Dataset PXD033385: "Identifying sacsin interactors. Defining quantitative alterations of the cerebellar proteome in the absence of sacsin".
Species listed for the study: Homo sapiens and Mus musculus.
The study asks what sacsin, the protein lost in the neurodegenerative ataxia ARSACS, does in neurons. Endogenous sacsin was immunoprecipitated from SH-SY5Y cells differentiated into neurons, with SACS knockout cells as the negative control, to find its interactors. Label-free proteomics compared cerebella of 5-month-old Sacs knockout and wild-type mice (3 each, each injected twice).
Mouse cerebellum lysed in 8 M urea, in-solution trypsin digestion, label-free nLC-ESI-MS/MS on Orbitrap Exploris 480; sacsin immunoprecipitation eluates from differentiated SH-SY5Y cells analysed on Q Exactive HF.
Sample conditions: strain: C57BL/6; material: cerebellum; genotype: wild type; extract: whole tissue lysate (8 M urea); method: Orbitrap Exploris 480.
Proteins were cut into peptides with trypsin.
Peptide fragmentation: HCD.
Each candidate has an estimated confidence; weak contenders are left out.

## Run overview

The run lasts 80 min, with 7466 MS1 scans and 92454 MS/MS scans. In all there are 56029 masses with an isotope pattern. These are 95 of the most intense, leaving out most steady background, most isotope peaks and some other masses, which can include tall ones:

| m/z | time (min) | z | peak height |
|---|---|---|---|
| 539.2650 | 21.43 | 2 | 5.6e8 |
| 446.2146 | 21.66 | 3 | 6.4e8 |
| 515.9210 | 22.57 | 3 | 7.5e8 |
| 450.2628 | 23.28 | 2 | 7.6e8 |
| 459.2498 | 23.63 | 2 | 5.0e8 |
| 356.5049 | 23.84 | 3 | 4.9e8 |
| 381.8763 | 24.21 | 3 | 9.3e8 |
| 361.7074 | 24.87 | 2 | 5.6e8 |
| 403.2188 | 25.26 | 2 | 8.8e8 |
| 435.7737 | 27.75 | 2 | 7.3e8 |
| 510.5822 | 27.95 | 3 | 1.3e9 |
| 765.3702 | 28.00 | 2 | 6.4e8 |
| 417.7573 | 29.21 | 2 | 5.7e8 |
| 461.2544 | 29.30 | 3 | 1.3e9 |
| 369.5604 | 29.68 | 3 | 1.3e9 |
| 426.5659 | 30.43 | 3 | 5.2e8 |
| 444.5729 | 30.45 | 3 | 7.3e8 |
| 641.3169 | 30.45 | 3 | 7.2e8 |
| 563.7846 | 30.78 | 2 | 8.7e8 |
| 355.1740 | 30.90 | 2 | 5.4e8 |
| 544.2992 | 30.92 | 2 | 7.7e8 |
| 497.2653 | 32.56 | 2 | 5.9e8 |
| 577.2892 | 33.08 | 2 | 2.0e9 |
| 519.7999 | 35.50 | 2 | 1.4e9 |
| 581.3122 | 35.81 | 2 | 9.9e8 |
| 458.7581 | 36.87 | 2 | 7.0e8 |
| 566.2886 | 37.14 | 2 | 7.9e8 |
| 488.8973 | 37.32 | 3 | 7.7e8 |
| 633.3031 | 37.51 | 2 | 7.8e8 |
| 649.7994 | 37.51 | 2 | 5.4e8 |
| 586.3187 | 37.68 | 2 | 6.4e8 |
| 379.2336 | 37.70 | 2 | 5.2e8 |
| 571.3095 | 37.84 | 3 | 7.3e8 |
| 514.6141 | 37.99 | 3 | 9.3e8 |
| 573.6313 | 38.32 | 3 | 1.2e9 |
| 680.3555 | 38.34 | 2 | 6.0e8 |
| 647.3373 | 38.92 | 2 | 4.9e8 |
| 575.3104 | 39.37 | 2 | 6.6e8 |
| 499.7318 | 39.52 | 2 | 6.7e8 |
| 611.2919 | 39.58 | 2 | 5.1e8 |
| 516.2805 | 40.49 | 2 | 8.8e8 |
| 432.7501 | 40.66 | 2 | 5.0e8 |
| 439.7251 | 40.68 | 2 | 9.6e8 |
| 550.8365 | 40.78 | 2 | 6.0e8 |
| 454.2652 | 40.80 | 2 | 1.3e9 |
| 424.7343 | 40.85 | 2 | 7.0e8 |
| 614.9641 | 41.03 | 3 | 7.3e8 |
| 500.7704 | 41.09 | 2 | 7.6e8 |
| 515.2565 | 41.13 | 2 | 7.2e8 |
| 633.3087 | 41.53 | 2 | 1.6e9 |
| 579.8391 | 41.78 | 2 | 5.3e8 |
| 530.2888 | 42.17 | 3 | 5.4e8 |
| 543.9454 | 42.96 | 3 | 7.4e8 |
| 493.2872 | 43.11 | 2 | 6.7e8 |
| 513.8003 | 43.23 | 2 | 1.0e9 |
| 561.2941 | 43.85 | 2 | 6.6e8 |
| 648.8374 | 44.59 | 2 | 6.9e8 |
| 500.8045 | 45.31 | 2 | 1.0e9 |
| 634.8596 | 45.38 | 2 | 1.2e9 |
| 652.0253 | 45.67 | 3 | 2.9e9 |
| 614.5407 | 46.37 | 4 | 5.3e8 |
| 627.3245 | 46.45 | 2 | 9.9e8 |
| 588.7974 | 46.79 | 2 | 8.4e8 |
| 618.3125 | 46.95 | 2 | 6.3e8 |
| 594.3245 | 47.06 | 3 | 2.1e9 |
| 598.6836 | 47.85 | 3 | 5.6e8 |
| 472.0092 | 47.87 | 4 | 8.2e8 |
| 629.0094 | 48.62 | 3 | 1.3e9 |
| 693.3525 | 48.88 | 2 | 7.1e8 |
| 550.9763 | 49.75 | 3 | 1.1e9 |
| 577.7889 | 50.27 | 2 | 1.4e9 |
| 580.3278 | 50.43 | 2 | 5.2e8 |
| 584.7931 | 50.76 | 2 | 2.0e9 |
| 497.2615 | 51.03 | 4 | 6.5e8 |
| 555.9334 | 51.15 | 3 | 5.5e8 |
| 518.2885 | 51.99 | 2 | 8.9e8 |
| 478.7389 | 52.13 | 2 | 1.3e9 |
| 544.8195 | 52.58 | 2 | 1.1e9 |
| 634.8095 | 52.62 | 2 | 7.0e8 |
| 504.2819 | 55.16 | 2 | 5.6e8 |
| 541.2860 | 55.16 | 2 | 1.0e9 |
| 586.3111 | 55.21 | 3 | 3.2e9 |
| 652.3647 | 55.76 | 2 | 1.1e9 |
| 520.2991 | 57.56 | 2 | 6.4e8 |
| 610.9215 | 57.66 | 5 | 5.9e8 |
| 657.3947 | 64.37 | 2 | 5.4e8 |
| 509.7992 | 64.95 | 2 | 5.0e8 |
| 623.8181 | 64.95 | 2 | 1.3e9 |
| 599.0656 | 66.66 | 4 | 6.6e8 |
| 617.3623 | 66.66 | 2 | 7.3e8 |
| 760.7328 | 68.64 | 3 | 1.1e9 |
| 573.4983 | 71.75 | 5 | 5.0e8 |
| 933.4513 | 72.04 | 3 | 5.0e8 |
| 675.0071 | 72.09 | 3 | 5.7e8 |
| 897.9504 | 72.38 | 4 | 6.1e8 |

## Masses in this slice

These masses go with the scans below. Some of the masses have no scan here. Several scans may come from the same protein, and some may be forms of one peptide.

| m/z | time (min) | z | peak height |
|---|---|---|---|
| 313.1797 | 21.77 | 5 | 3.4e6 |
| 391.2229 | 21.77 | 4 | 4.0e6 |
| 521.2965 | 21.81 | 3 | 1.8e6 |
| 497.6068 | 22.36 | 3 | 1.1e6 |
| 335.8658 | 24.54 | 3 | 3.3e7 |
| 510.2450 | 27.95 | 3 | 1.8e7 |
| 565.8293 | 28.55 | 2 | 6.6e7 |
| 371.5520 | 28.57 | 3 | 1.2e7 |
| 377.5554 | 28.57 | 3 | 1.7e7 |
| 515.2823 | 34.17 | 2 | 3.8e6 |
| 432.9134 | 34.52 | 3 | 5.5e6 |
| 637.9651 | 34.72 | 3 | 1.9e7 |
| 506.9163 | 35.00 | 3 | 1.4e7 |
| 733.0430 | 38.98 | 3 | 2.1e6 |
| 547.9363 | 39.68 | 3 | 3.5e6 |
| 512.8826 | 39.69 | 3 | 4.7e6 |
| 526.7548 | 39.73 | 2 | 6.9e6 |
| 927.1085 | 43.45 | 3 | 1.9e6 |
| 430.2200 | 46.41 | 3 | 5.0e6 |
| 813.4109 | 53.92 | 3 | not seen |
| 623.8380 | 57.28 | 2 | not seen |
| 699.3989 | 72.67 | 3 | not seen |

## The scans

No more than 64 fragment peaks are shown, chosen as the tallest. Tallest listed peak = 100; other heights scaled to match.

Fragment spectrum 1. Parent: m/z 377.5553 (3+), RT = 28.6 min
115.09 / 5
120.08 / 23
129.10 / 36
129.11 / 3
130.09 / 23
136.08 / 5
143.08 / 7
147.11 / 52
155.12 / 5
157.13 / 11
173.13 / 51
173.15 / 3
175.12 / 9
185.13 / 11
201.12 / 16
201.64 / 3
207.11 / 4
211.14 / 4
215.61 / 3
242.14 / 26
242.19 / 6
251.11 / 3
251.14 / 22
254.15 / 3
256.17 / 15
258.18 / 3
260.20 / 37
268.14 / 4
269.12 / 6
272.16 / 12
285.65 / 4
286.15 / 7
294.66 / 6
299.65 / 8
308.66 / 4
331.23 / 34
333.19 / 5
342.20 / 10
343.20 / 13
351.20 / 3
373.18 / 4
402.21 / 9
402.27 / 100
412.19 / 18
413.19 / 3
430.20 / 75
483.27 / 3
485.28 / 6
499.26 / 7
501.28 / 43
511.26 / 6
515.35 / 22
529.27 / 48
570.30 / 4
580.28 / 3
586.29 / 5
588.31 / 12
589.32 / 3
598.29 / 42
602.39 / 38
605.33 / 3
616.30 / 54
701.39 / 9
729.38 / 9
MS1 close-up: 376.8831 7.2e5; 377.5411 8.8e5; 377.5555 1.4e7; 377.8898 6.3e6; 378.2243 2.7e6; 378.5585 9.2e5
Identified fragments: 147.11 is y1 +K; 260.20 is y2 +L; 331.23 is y3 +A; 402.27 is y4 +A; 201.64 is y4^2; 515.35 is y5 +L; 258.18 is y5^2; 602.39 is y6 +S; 286.15 is b2 +ER; 373.18 is b3 +S; 430.20 is b4 +G; 215.61 is b4^2; 529.27 is b5 +V; 616.30 is b6 +S; 308.66 is b6^2; 129.10 is y1-H2O; 130.09 is y1-NH3; 242.19 is y2-H2O; 268.14 is b2-H2O; 269.12 is b2-NH3; 412.19 is b4-H2O; 511.26 is b5-H2O; 598.29 is b6-H2O; 299.65 is b6-H2O^2; 402.21 is a4; 501.28 is a5; 588.31 is a6; 115.09 is internal-AA-CO; 143.08 is internal-AA; 157.13 is internal-LA-CO; 173.13 is internal-SL-CO; 185.13 is internal-LA; 201.12 is internal-SL; 254.15 is internal-SLA-H2O; 256.17 is internal-LAA; 272.16 is internal-SLA; 343.20 is internal-SLAA; 129.11 is imm. R
Peptide: ERSGVSLAALK
How sure: secure, 99%

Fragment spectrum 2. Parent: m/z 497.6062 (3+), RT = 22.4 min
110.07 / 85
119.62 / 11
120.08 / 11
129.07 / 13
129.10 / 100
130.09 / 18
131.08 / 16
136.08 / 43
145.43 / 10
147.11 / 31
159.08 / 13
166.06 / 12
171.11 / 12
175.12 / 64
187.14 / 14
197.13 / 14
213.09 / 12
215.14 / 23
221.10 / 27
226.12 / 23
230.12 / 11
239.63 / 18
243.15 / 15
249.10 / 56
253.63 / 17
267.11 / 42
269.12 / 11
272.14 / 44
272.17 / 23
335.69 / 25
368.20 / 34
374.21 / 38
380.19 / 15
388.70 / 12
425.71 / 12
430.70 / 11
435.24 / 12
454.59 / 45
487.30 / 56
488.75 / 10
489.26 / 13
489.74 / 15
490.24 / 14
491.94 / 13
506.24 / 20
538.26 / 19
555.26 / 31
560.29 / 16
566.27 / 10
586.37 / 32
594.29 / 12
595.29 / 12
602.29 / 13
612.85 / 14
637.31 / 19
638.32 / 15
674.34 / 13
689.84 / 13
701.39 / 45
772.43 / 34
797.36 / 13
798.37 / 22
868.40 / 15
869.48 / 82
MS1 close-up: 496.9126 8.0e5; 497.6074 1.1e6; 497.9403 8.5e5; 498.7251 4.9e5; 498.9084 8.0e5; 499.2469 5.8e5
Identified fragments: 175.12 is y1 +R; 374.21 is y3 +QA; 487.30 is y4 +I; 586.37 is y5 +V; 701.39 is y6 +D; 772.43 is y7 +A; 869.48 is y8 +P; 435.24 is y8^2; 612.85 is y11^2 +INK; 454.59 is y12^3 +H; 267.11 is b2 +EH; 380.19 is b3 +I; 249.10 is b2-H2O; 491.94 is precursor-NH3^3; 110.07 is imm. H
Peptide: EHINKPADVIQAR
How sure: secure, 99%

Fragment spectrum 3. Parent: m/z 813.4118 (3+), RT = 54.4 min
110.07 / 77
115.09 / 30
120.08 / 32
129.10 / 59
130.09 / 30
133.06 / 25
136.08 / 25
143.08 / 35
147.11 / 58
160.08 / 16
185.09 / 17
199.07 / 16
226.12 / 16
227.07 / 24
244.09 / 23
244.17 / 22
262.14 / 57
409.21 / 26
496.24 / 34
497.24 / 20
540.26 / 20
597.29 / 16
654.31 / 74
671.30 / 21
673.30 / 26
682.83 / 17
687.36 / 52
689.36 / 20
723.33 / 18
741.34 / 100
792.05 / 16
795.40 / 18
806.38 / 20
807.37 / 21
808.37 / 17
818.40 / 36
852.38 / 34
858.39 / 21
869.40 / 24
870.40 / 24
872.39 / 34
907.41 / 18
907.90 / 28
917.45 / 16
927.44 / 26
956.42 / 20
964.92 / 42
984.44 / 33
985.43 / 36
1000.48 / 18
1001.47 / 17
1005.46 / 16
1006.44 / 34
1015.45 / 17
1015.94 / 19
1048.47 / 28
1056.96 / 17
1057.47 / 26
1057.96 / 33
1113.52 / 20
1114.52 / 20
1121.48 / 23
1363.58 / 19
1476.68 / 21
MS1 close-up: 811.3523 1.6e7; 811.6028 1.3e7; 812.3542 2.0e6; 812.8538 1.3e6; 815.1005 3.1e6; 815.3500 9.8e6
Identified fragments: 147.11 is y1 +K; 262.14 is y2 +D; 723.33 is y7; 1006.44 is y9 +PW; 1121.48 is y10 +D; 1363.58 is y12 +LE; 870.40 is y15^2 +FKT; 129.10 is y1-H2O; 130.09 is y1-NH3; 673.30 is y12-H2O^2; 199.07 is b2-NH3; 120.08 is imm. F
Peptide: NTAGRVVFKTLEDPWTGSESDK isolated at M+1
How sure: outside chance, 35%
Other contenders: AEGQWTLEIQDLPSQVRNPEK (outside chance, 15%); N(deam)TAGRVVFKTLEDPWTGSESDK (outside chance, 5%)

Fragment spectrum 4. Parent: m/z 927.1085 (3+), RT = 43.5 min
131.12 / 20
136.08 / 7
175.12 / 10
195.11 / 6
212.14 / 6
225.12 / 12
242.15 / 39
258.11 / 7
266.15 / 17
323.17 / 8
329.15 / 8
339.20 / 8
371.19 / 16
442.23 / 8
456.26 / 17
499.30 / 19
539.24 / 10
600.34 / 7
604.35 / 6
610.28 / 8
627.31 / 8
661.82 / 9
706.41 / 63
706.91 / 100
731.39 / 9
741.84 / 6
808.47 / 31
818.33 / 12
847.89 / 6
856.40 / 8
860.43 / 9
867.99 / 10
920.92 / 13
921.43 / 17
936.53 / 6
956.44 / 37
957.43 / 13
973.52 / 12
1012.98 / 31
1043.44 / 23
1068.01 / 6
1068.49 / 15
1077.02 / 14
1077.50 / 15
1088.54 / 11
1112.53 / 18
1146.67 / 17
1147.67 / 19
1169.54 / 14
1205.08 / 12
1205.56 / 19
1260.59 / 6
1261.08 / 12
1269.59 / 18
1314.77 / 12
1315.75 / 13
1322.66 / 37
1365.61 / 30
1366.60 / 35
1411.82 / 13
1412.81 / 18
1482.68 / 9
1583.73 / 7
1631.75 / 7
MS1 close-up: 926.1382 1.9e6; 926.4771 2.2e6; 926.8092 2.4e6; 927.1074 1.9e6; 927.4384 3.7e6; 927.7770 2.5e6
Identified fragments: 175.12 is y1 +R; 499.30 is y4 +PVQ; 600.34 is y5 +T; 731.39 is y6 +M; 860.43 is y7 +E; 973.52 is y8 +L; 1088.54 is y9 +D; 1322.66 is y11 +PH; 661.82 is y11^2; 1482.68 is y12 +C(cam); 741.84 is y12^2; 1583.73 is y13 +T; 856.40 is y14^2 +Q; 920.92 is y15^2 +E; 956.44 is y16^2 +A; 1012.98 is y17^2 +L; 1077.02 is y18^2 +Q; 1112.53 is y19^2 +A; 1169.54 is y20^2 +N; 1205.08 is y21^2 +A; 1269.59 is y22^2 +E; 242.15 is b2 +LQ; 371.19 is b3 +E; 442.23 is b4 +A; 627.31 is b6 +NA; 847.89 is y14-NH3^2; 1068.01 is y18-H2O^2; 1068.49 is y18-NH3^2; 1260.59 is y22-H2O^2; 1261.08 is y22-NH3^2; 225.12 is b2-NH3; 539.24 is b5-NH3; 610.28 is b6-NH3; 921.43 is precursor-NH3^3; 258.11 is internal-QE; 329.15 is internal-QEA
Peptide: LQEANAQLAEQTC(cam)PHDLEMTPVQR
How sure: secure, 99%
Another precursor seems to contribute: YSEATEHPGAPPQPPAPLQPALAPPSR, charge 3, m/z 926.14; its peaks: 456.26 is y4; 808.47 is y8; 936.53 is y9; 1043.44 is b10; 1146.67 is y11; 1365.61 is b13

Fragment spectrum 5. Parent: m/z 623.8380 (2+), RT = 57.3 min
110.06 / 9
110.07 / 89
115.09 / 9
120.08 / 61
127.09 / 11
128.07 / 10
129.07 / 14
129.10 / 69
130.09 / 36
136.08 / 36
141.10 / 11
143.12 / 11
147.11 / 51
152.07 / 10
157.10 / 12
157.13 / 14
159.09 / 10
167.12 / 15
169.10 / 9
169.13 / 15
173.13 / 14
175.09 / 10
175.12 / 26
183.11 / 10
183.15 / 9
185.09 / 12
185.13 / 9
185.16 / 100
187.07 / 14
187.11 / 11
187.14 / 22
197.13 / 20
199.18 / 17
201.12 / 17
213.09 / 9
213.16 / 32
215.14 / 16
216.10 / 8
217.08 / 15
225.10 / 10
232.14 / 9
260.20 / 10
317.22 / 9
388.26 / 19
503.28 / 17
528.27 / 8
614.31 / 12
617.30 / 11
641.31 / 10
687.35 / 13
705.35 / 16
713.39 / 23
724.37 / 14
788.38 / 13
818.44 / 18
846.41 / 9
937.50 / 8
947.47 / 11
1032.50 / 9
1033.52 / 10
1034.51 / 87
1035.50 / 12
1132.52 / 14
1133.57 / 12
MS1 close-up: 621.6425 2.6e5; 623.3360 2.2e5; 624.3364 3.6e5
Identified fragments: 147.11 is y1 +K; 260.20 is y2 +I; 317.22 is y3 +G; 388.26 is y4 +A; 503.28 is y5 +D; 705.35 is y6 +W(ox); 818.44 is y7 +L; 947.47 is y8 +E; 1034.51 is y9 +S; 1133.57 is y10 +V; 213.16 is b2 +LV; 129.10 is y1-H2O; 130.09 is y1-NH3; 687.35 is y6-H2O; 185.16 is a2; 159.09 is imm. W
Peptide: LVSELW(ox)DAGIK
How sure: probable, 90%

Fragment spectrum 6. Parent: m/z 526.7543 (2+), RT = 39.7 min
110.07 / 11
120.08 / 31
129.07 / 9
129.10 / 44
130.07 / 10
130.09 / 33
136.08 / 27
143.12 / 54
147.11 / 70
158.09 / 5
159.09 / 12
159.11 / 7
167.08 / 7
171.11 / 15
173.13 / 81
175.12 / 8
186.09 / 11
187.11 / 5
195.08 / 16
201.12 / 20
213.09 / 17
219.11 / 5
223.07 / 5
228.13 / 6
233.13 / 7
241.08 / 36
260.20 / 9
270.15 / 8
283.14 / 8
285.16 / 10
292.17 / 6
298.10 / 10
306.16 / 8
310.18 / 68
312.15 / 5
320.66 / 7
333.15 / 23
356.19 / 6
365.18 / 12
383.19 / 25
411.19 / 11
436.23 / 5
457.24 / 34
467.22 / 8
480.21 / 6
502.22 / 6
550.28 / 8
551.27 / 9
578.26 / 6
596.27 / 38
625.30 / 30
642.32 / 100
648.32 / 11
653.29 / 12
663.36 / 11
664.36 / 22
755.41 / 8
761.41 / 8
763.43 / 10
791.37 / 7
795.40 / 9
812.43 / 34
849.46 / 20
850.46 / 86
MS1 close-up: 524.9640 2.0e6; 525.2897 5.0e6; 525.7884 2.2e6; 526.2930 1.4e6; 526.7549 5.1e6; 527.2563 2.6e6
Identified fragments: 147.11 is y1 +K; 310.18 is y2 +Y; 457.24 is y3 +F; 642.32 is y5 +NA; 755.41 is y6 +L; 812.43 is y7 +G; 241.08 is b2 +EE(-h2o); 298.10 is b3 +G; 411.19 is b4 +L; 596.27 is b6 +NA; 129.10 is y1-H2O; 130.09 is y1-NH3; 292.17 is y2-H2O; 625.30 is y5-NH3; 795.40 is y7-NH3; 223.07 is b2-H2O; 578.26 is b6-H2O; 213.09 is a2; 383.19 is a4; 143.12 is internal-GL-CO; 158.09 is internal-NA-CO; 171.11 is internal-GL; 186.09 is internal-NA; 219.11 is internal-AF; 228.13 is internal-LN; 285.16 is internal-GLN; 333.15 is internal-NAF; 356.19 is internal-GLNA; 120.08 is imm. F; 136.08 is imm. Y
Peptide: EE(-h2o)GLNAFYK
How sure: uncertain, 45%
Other contenders: E(-h2o)EGLNAFYK (uncertain, 45%)

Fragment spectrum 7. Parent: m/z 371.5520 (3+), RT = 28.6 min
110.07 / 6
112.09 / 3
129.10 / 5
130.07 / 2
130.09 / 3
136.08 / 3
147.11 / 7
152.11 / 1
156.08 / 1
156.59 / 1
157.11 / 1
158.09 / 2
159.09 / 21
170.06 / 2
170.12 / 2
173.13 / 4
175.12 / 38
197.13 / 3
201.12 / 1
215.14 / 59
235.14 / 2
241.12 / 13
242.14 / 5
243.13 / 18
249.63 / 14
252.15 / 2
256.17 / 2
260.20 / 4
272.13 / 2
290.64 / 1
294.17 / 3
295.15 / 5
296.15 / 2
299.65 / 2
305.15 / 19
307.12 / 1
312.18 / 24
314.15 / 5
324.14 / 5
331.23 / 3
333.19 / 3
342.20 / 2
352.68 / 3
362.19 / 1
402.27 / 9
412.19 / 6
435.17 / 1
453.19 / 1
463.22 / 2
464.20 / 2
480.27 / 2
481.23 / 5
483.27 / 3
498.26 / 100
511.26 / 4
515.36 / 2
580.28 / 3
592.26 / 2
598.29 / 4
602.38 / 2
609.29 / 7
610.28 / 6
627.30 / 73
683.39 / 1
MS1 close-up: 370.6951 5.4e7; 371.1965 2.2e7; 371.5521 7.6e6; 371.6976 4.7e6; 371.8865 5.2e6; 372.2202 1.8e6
Identified fragments: no ion series assigned
Peptide: unidentified

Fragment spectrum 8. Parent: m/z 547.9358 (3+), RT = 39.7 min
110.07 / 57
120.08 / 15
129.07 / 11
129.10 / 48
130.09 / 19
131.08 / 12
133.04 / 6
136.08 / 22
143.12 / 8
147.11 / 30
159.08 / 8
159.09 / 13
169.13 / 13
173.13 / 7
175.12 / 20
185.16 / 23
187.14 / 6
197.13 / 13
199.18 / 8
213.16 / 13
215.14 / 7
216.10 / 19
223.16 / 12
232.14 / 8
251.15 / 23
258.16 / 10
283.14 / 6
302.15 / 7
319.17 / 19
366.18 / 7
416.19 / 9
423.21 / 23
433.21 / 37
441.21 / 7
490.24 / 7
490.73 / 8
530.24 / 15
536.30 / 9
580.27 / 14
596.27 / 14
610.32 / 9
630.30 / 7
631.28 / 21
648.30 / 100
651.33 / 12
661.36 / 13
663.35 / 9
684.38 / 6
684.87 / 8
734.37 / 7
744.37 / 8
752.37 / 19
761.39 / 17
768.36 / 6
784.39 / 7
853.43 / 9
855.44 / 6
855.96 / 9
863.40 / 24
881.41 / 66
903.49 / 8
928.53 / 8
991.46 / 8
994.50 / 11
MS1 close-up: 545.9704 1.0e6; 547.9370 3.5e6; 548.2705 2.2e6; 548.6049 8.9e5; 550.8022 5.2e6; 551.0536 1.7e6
Identified fragments: 175.12 is y1 +R; 232.14 is y2 +G; 319.17 is y3 +S; 433.21 is y4 +N; 648.30 is y6 +TN; 761.39 is y7 +I; 423.21 is b3 +WVH; 536.30 is b4 +L; 651.33 is b5 +D; 752.37 is b6 +T; 881.41 is b7 +E; 441.21 is b7^2; 994.50 is b8 +I; 302.15 is y3-NH3; 416.19 is y4-NH3; 530.24 is y5-NH3; 630.30 is y6-H2O; 631.28 is y6-NH3; 744.37 is y7-NH3; 734.37 is b6-H2O; 863.40 is b7-H2O; 258.16 is a2; 853.43 is a7; 187.14 is internal-IT-CO; 197.13 is internal-IT-H2O; 215.14 is internal-IT; 216.10 is internal-TN; 223.16 is internal-HL-CO; 251.15 is internal-HL; 366.18 is internal-HLD; 110.07 is imm. H; 159.09 is imm. W
Peptide: WVHLDTEITNNSGR
How sure: secure, 99%

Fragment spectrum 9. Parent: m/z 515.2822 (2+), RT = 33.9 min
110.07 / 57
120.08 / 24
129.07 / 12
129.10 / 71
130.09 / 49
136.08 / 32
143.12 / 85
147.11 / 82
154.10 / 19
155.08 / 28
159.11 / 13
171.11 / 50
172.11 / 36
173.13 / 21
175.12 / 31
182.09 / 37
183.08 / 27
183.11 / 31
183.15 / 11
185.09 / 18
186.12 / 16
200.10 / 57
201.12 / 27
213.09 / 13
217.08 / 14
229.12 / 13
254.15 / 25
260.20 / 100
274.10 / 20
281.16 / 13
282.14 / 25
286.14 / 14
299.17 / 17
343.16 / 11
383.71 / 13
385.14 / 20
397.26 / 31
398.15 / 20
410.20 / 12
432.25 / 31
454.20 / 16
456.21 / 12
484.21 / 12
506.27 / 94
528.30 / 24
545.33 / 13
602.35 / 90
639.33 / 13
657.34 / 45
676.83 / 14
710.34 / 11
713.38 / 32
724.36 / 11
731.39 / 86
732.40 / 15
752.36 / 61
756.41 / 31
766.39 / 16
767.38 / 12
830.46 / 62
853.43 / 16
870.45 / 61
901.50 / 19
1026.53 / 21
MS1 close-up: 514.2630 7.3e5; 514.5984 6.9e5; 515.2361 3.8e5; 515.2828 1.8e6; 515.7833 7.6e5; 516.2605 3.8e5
Identified fragments: 147.11 is y1 +K; 260.20 is y2 +L; 432.25 is y4 +GD; 545.33 is y5 +L; 602.35 is y6 +G; 731.39 is y7 +E; 830.46 is y8 +V; 901.50 is y9 +A; 200.10 is b2 +QA; 299.17 is b3 +V; 129.10 is y1-H2O; 130.09 is y1-NH3; 528.30 is y5-NH3; 713.38 is y7-H2O; 182.09 is b2-H2O; 183.08 is b2-NH3; 281.16 is b3-H2O; 282.14 is b3-NH3; 410.20 is b4-H2O; 752.36 is b8-H2O; 172.11 is a2; 506.27 is precursor-H2O^2; 143.12 is internal-AV-CO; 171.11 is internal-AV; 201.12 is internal-VE-CO; 229.12 is internal-VE; 286.14 is internal-VEG; 343.16 is internal-GLGD
Peptide: QAVEGLGDLK
How sure: secure, 99%

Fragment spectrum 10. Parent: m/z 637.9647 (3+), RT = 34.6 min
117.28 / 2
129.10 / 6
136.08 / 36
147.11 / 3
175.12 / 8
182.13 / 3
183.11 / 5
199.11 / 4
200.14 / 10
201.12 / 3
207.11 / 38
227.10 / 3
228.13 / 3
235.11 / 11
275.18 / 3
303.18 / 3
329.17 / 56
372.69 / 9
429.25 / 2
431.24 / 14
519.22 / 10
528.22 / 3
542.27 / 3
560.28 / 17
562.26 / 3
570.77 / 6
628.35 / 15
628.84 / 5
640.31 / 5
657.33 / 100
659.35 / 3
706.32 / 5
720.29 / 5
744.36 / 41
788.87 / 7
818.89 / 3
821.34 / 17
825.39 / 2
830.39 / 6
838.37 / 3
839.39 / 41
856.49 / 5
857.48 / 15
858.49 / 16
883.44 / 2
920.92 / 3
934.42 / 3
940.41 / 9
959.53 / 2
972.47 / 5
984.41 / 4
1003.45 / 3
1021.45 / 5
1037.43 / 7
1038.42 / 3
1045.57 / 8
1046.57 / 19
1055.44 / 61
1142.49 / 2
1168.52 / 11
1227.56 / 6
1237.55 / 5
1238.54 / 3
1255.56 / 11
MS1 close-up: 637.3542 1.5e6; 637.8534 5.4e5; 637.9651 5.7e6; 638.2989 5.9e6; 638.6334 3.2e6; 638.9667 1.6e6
Identified fragments: 175.12 is y1 +R; 303.18 is y2 +Q; 431.24 is y3 +Q; 560.28 is y4 +E; 657.33 is y5 +P; 329.17 is y5^2; 744.36 is y6 +S; 372.69 is y6^2; 972.47 is y8 +DL; 788.87 is y13^2; 839.39 is y14^2 +T; 920.92 is y15^2 +Y; 235.11 is b2 +AY; 825.39 is b7; 940.41 is b8 +D; 1055.44 is b9 +D; 528.22 is b9^2; 1168.52 is b10 +L; 1255.56 is b11 +S; 542.27 is y4-H2O; 640.31 is y5-NH3; 830.39 is y14-H2O^2; 1037.43 is b9-H2O; 1038.42 is b9-NH3; 519.22 is b9-H2O^2; 1237.55 is b11-H2O; 1238.54 is b11-NH3; 207.11 is a2; 1227.56 is a11; 183.11 is internal-LS-H2O; 199.11 is internal-PE-CO; 201.12 is internal-LS; 227.10 is internal-PE; 136.08 is imm. Y
Peptide: AYTGREFDDLSPEQQR
How sure: secure, 99%

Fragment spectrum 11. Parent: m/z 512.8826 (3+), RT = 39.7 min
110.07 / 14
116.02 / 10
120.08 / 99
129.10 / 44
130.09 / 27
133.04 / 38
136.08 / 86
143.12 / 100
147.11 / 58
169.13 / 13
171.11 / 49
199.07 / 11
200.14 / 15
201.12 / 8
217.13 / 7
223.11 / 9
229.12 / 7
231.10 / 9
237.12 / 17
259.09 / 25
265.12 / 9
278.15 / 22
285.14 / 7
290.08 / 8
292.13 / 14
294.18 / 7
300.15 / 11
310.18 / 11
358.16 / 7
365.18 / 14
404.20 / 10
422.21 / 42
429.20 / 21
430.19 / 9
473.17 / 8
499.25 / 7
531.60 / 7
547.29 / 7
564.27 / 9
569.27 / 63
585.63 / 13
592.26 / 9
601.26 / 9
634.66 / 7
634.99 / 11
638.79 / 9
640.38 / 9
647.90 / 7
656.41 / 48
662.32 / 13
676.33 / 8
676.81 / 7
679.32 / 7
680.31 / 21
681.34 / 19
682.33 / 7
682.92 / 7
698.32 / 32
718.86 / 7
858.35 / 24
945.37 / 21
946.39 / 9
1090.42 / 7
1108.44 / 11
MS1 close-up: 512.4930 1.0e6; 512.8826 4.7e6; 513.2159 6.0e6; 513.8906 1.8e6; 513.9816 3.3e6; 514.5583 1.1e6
Identified fragments: 147.11 is y1 +K; 278.15 is y2 +M; 365.18 is y3 +S; 422.21 is y4 +G; 569.27 is y5 +F; 285.14 is y5^2; 698.32 is y6 +E; 858.35 is y7 +C(cam); 945.37 is y8 +S; 1108.44 is y9 +Y; 171.11 is b2 +AV; 300.15 is b3 +E; 429.20 is b4 +E; 592.26 is b5 +Y; 129.10 is y1-H2O; 130.09 is y1-NH3; 404.20 is y4-H2O; 680.31 is y6-H2O; 1090.42 is y9-H2O; 143.12 is a2; 564.27 is a5; 201.12 is internal-VE-CO; 229.12 is internal-VE; 231.10 is internal-EE-CO; 259.09 is internal-EE; 290.08 is internal-C(cam)E; 292.13 is internal-FGS; 358.16 is internal-VEE; 120.08 is imm. F; 133.04 is imm. C(cam); 136.08 is imm. Y
Peptide: AVEEYSC(cam)EFGSMK
How sure: secure, 99%

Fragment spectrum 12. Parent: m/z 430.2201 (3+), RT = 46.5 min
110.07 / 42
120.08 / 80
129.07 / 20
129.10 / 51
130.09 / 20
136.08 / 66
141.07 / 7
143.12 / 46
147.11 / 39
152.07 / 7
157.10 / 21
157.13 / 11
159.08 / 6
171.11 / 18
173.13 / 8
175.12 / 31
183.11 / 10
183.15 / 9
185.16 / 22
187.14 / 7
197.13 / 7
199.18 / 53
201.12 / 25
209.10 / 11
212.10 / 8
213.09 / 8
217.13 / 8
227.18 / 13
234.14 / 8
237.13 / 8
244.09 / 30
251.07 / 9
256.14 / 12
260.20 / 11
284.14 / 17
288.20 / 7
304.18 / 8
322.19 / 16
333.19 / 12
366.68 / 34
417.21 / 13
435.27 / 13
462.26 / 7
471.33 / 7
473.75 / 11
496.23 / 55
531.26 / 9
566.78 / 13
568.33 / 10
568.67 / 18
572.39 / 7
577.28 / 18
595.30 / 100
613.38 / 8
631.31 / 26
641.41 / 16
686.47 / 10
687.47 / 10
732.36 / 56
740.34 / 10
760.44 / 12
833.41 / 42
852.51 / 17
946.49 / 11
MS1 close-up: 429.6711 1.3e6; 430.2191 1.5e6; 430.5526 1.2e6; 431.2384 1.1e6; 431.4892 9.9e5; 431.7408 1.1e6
Identified fragments: 175.12 is y1 +R; 496.23 is y4 +FCA; 595.30 is y5 +V; 732.36 is y6 +H; 366.68 is y6^2; 833.41 is y7 +T; 417.21 is y7^2; 946.49 is y8 +L; 473.75 is y8^2; 531.26 is y9^2 +D; 566.78 is y10^2 +A; 157.10 is b2 +VG; 129.10 is a2; 129.07 is internal-GA; 237.13 is internal-HV; 244.09 is internal-GAD; 110.07 is imm. H; 120.08 is imm. F
Peptide: VGADLTHVFCAR
How sure: secure, 99%

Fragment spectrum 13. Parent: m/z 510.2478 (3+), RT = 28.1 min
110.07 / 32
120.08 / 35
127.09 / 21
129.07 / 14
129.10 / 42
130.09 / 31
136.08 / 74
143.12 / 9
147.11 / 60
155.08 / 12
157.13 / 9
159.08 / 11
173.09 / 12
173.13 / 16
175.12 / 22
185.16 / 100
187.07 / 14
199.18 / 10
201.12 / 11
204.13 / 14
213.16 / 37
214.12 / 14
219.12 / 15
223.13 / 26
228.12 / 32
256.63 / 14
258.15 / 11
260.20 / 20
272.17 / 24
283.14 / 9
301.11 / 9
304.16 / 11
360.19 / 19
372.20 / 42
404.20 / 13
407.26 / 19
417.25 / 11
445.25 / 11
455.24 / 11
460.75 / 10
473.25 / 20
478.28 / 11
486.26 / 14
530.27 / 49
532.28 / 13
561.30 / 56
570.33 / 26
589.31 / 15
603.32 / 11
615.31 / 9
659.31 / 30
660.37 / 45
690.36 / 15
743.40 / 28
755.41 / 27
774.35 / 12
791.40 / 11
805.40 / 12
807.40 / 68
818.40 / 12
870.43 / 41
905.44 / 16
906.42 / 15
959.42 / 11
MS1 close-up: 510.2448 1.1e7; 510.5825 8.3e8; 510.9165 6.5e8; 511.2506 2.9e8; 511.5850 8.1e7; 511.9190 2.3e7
Identified fragments: 147.11 is y1 +K; 260.20 is y2 +L; 407.26 is y3 +F; 204.13 is y3^2; 570.33 is y4 +Y; 755.41 is y6 +GQ; 870.43 is y7 +D; 258.15 is b2 +RT; 372.20 is b3 +N; 473.25 is b4 +T; 530.27 is b5 +G; 659.31 is b6 +E; 774.35 is b7 +D; 959.42 is b9 +GQ; 129.10 is y1-H2O; 130.09 is y1-NH3; 455.24 is b4-H2O; 228.12 is b4-H2O^2; 256.63 is b5-H2O^2; 445.25 is a4; 301.11 is internal-DGQ; 120.08 is imm. F; 136.08 is imm. Y
Peptide: RTNTGEDGQYFLK
How sure: probable, 90%

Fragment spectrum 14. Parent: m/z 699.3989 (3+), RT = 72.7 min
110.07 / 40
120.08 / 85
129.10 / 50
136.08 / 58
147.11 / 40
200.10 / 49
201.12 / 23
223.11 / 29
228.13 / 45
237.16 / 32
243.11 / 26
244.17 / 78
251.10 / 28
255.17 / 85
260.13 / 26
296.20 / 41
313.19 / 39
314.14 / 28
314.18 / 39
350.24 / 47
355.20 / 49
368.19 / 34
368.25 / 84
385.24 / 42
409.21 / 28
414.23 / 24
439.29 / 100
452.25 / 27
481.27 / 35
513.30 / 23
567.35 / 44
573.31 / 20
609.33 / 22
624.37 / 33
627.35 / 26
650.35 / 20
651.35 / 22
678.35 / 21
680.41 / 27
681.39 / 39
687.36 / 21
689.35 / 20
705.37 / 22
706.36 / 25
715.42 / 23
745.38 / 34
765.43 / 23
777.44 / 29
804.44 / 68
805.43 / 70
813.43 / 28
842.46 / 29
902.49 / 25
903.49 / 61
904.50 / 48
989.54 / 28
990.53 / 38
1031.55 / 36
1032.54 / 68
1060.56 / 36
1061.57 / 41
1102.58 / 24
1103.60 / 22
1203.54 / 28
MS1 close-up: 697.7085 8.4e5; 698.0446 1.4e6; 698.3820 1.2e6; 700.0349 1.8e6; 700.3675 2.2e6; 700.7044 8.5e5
Identified fragments: no ion series assigned
Peptide: unidentified

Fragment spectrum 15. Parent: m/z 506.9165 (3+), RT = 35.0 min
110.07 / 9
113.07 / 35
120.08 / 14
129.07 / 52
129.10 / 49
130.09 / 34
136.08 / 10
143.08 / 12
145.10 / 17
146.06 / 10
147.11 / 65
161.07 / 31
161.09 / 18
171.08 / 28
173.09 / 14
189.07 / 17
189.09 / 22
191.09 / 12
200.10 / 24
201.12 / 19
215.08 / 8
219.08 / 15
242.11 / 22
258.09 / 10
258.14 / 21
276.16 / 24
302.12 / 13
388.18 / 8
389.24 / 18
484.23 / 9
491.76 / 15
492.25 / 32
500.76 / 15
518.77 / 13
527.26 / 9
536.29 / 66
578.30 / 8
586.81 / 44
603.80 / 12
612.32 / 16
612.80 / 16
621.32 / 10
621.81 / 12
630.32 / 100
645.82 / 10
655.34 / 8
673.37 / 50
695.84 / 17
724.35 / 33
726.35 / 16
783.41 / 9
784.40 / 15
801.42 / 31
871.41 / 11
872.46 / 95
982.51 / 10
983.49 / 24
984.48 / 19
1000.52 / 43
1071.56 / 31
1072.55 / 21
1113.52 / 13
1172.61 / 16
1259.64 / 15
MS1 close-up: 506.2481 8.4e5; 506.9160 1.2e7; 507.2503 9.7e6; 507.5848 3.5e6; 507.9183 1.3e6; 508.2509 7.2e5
Identified fragments: 147.11 is y1 +K; 276.16 is y2 +E; 389.24 is y3 +L; 673.37 is y5 +HF; 801.42 is y6 +Q; 872.46 is y7 +A; 1000.52 is y8 +Q; 500.76 is y8^2; 1071.56 is y9 +A; 536.29 is y9^2; 1172.61 is y10 +T; 586.81 is y10^2; 1259.64 is y11 +S; 630.32 is y11^2; 695.84 is y12^2 +M; 724.35 is y13^2 +G; 129.07 is b2 +AG; 129.10 is y1-H2O; 130.09 is y1-NH3; 258.14 is y2-H2O; 783.41 is y6-H2O; 784.40 is y6-NH3; 982.51 is y8-H2O; 983.49 is y8-NH3; 491.76 is y8-H2O^2; 492.25 is y8-NH3^2; 578.30 is y10-NH3^2; 621.32 is y11-H2O^2; 621.81 is y11-NH3^2; 145.10 is internal-TA-CO; 161.07 is internal-GM-CO; 161.09 is internal-ST-CO; 171.08 is internal-ST-H2O; 173.09 is internal-TA; 189.07 is internal-GM; 189.09 is internal-ST; 191.09 is internal-MS-CO; 200.10 is internal-AQ; 219.08 is internal-MS; 388.18 is internal-STAQ; 484.23 is internal-AQHF; 527.26 is internal-HFLE; 110.07 is imm. H; 120.08 is imm. F
Peptide: AGMSTAQAQHFLEK
How sure: secure, 99%

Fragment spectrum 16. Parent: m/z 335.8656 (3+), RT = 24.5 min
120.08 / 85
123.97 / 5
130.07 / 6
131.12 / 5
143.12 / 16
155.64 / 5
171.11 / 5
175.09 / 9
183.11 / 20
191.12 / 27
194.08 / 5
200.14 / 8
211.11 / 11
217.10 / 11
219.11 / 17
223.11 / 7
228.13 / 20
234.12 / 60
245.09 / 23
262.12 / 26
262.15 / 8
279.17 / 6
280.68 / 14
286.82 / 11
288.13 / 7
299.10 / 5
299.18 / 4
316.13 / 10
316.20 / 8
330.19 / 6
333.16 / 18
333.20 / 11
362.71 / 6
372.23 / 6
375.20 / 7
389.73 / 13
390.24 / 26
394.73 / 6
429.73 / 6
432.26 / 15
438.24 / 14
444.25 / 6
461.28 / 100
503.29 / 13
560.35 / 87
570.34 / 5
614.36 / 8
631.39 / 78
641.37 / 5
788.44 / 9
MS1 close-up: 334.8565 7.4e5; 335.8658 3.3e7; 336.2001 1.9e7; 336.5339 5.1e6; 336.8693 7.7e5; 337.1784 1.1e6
Identified fragments: 390.24 is y3 +SRK; 461.28 is y4 +A; 560.35 is y5 +V; 280.68 is y5^2; 631.39 is y6 +A; 316.20 is y6^2; 389.73 is y7^2 +F; 228.13 is b2 +LN; 375.20 is b3 +F; 372.23 is y3-H2O; 444.25 is y4-NH3; 614.36 is y6-NH3; 438.24 is y8-NH3^2; 211.11 is b2-NH3; 200.14 is a2; 143.12 is internal-AV-CO; 171.11 is internal-AV; 191.12 is internal-FA-CO; 219.11 is internal-FA; 234.12 is internal-NF-CO; 262.12 is internal-NF; 333.16 is internal-NFA; 120.08 is imm. F
Peptide: LNFAVASRK
How sure: secure, 99%

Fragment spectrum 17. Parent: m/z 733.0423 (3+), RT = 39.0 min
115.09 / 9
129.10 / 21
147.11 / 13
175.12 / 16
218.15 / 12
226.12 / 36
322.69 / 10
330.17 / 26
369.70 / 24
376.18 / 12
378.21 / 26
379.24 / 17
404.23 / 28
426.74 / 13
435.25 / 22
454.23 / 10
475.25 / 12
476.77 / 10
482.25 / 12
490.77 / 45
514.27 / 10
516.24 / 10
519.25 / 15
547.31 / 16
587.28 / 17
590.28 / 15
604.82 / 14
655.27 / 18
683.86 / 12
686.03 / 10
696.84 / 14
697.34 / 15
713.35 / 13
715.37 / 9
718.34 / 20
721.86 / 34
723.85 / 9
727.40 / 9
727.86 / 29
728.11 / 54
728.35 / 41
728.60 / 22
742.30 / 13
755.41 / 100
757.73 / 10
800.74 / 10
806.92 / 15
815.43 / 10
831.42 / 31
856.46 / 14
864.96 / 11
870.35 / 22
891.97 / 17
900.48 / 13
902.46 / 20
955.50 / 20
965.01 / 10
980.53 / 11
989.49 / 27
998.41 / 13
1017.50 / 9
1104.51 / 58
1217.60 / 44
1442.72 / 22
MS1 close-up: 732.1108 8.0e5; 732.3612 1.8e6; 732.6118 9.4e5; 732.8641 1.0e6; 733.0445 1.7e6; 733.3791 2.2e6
Identified fragments: 147.11 is y1 +K; 376.18 is y3 +ND; 475.25 is y4 +V; 590.28 is y5 +D; 718.34 is y6 +Q; 831.42 is y7 +L; 902.46 is y8 +A; 989.49 is y9 +S; 1104.51 is y10 +D; 1217.60 is y11 +L; 1442.72 is y13 +PQ; 721.86 is y13^2; 514.27 is b5; 755.41 is b7 +IQ; 378.21 is b7^2; 426.74 is b8^2 +P; 980.53 is b9 +Q; 490.77 is b9^2; 547.31 is b10^2 +L; 604.82 is b11^2 +D; 683.86 is b13^2 +SA; 129.10 is y1-H2O; 713.35 is y13-NH3^2; 369.70 is b7-NH3^2; 482.25 is b9-NH3^2; 1017.50 is b19-NH3^2; 226.12 is internal-QP; 454.23 is internal-DIQP
Peptide: KGRGDIQPQLDSALQDVNDK
How sure: secure, 99%

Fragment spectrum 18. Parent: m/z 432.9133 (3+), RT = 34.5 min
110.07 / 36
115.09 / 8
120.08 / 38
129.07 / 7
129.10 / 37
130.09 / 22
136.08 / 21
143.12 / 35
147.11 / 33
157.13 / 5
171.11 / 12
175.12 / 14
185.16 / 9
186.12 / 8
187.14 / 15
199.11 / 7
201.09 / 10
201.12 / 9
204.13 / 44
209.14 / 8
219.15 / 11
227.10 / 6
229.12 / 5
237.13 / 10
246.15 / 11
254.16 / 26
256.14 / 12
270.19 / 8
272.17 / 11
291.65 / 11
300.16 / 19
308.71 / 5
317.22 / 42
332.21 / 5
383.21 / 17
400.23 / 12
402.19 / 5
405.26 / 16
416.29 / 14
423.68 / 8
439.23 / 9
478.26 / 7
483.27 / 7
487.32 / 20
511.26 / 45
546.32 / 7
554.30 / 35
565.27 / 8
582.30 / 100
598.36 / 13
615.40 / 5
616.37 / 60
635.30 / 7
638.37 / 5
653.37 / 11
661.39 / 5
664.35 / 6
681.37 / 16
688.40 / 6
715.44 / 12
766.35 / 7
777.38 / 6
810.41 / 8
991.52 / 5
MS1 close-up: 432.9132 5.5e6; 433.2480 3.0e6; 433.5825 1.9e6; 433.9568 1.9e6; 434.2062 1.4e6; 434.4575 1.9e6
Identified fragments: 147.11 is y1 +K; 204.13 is y2 +G; 317.22 is y3 +L; 416.29 is y4 +V; 487.32 is y5 +A; 616.37 is y6 +E; 715.44 is y7 +V; 254.16 is b2 +RP; 383.21 is b3 +E; 511.26 is b4 +Q; 256.14 is b4^2; 582.30 is b5 +A; 291.65 is b5^2; 681.37 is b6 +V; 810.41 is b7 +E; 129.10 is y1-H2O; 130.09 is y1-NH3; 186.12 is y2-H2O; 598.36 is y6-H2O; 237.13 is b2-NH3; 565.27 is b5-NH3; 483.27 is a4; 554.30 is a5; 653.37 is a6; 143.12 is internal-AV-CO; 171.11 is internal-AV; 199.11 is internal-PE-CO; 201.09 is internal-EA; 201.12 is internal-VE-CO; 227.10 is internal-PE; 229.12 is internal-VE; 300.16 is internal-AVE
Peptide: RPEQAVEAVLGK
How sure: secure, 99%

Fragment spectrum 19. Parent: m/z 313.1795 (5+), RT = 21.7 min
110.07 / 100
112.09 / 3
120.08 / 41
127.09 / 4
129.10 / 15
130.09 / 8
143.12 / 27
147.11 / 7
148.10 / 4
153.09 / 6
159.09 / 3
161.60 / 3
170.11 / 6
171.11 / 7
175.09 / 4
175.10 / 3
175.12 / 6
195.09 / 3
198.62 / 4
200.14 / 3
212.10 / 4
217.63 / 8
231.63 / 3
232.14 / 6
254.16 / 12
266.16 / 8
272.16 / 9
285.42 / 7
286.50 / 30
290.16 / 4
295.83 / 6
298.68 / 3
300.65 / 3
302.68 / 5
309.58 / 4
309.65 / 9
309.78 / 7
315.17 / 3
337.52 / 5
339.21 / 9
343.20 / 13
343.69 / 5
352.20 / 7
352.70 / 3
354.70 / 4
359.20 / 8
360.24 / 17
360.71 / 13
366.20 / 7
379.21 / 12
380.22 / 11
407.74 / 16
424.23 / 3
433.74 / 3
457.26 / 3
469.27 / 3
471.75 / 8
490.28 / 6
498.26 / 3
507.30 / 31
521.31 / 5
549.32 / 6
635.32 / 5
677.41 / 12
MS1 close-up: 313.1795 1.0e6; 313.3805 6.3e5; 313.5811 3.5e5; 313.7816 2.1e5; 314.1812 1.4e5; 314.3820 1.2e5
Identified fragments: 147.11 is y1 +K; 360.24 is y3 +GR; 507.30 is y4 +F; 254.16 is y4^2; 677.41 is y6 +GL; 339.21 is y6^2; 407.74 is y7^2 +H; 272.16 is y7^3; 521.31 is y9^2 +NL; 380.22 is y10^3 +P; 266.16 is b2 +HK; 424.23 is b4 +TG; 635.32 is b6 +PN; 295.83 is b8^3 +LH; 471.75 is b9^2 +G; 129.10 is y1-H2O; 130.09 is y1-NH3; 490.28 is y4-NH3; 175.10 is b3-H2O^2; 309.65 is b6-NH3^2; 366.20 is b7-NH3^2; 309.58 is precursor-H2O^5; 309.78 is precursor-NH3^5; 143.12 is internal-GL-CO; 171.11 is internal-GL; 195.09 is internal-HG; 212.10 is internal-PN; 110.07 is imm. H; 112.09 is imm. R-NH3; 120.08 is imm. F
Peptide: HKTGPNLHGLFGRK
How sure: secure, 99%

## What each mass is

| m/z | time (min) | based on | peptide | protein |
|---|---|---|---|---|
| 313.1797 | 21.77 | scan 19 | HKTGPNLHGLFGRK | Cycs |
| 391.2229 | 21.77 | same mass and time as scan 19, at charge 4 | HKTGPNLHGLFGRK | Cycs |
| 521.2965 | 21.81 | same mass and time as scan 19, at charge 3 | HKTGPNLHGLFGRK | Cycs |
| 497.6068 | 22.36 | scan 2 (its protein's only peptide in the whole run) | EHINKPADVIQAR | Dnajc16 (rests on one peptide) |
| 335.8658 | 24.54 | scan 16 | LNFAVASRK | Pdia3 |
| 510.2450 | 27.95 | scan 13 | RTNTGEDGQYFLK | Nova1 |
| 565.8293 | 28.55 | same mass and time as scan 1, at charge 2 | ERSGVSLAALK | H1-2 (or a close relative) |
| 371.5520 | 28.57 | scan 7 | not assigned | - |
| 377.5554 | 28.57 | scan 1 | ERSGVSLAALK | H1-2 (or a close relative) |
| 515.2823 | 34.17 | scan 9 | QAVEGLGDLK | Hars1 |
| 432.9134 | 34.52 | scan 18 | RPEQAVEAVLGK | Llgl1 |
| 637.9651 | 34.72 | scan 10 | AYTGREFDDLSPEQQR | Atp2a3 |
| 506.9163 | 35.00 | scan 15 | AGMSTAQAQHFLEK | Gstk1 |
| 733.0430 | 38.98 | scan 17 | KGRGDIQPQLDSALQDVNDK | a variant or close relative of Mtss1 |
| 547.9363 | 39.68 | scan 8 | WVHLDTEITNNSGR | Pitpnm3 |
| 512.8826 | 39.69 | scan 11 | AVEEYSC(cam)EFGSMK | Slc25a3 |
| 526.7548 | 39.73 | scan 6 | EE(-h2o)GLNAFYK (site uncertain) | Slc25a3 |
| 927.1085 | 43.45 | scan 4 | LQEANAQLAEQTC(cam)PHDLEMTPVQR | Llgl1 |
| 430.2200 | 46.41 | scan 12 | VGADLTHVFCAR | Naxd |
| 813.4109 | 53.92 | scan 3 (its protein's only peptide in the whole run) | NTAGRVVFKTLEDPWTGSESDK isolated at M+1 (only a guess) | Dnajc16, if the peptide is right (rests on one peptide) |
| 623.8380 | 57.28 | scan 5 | LVSELW(ox)DAGIK | Hars1 |
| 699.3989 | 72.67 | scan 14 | not assigned | - |

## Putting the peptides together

- Scans 4 and 18: 2 peptides of Lethal(2) giant larvae protein homolog 1 (Llgl1, Q80Y17). These scans cover residues 684-707 and 768-779 of its 1036 residues.
- Scans 5 and 9: 2 peptides of Histidine--tRNA ligase, cytoplasmic (Hars1, Q61035). These scans cover residues 294-303 and 427-437 of its 509 residues.
- Scans 6 and 11: 2 peptides of Solute carrier family 25 member 3 (Slc25a3, Q8VEM8). These scans cover residues 46-58 and 205-213 of its 357 residues.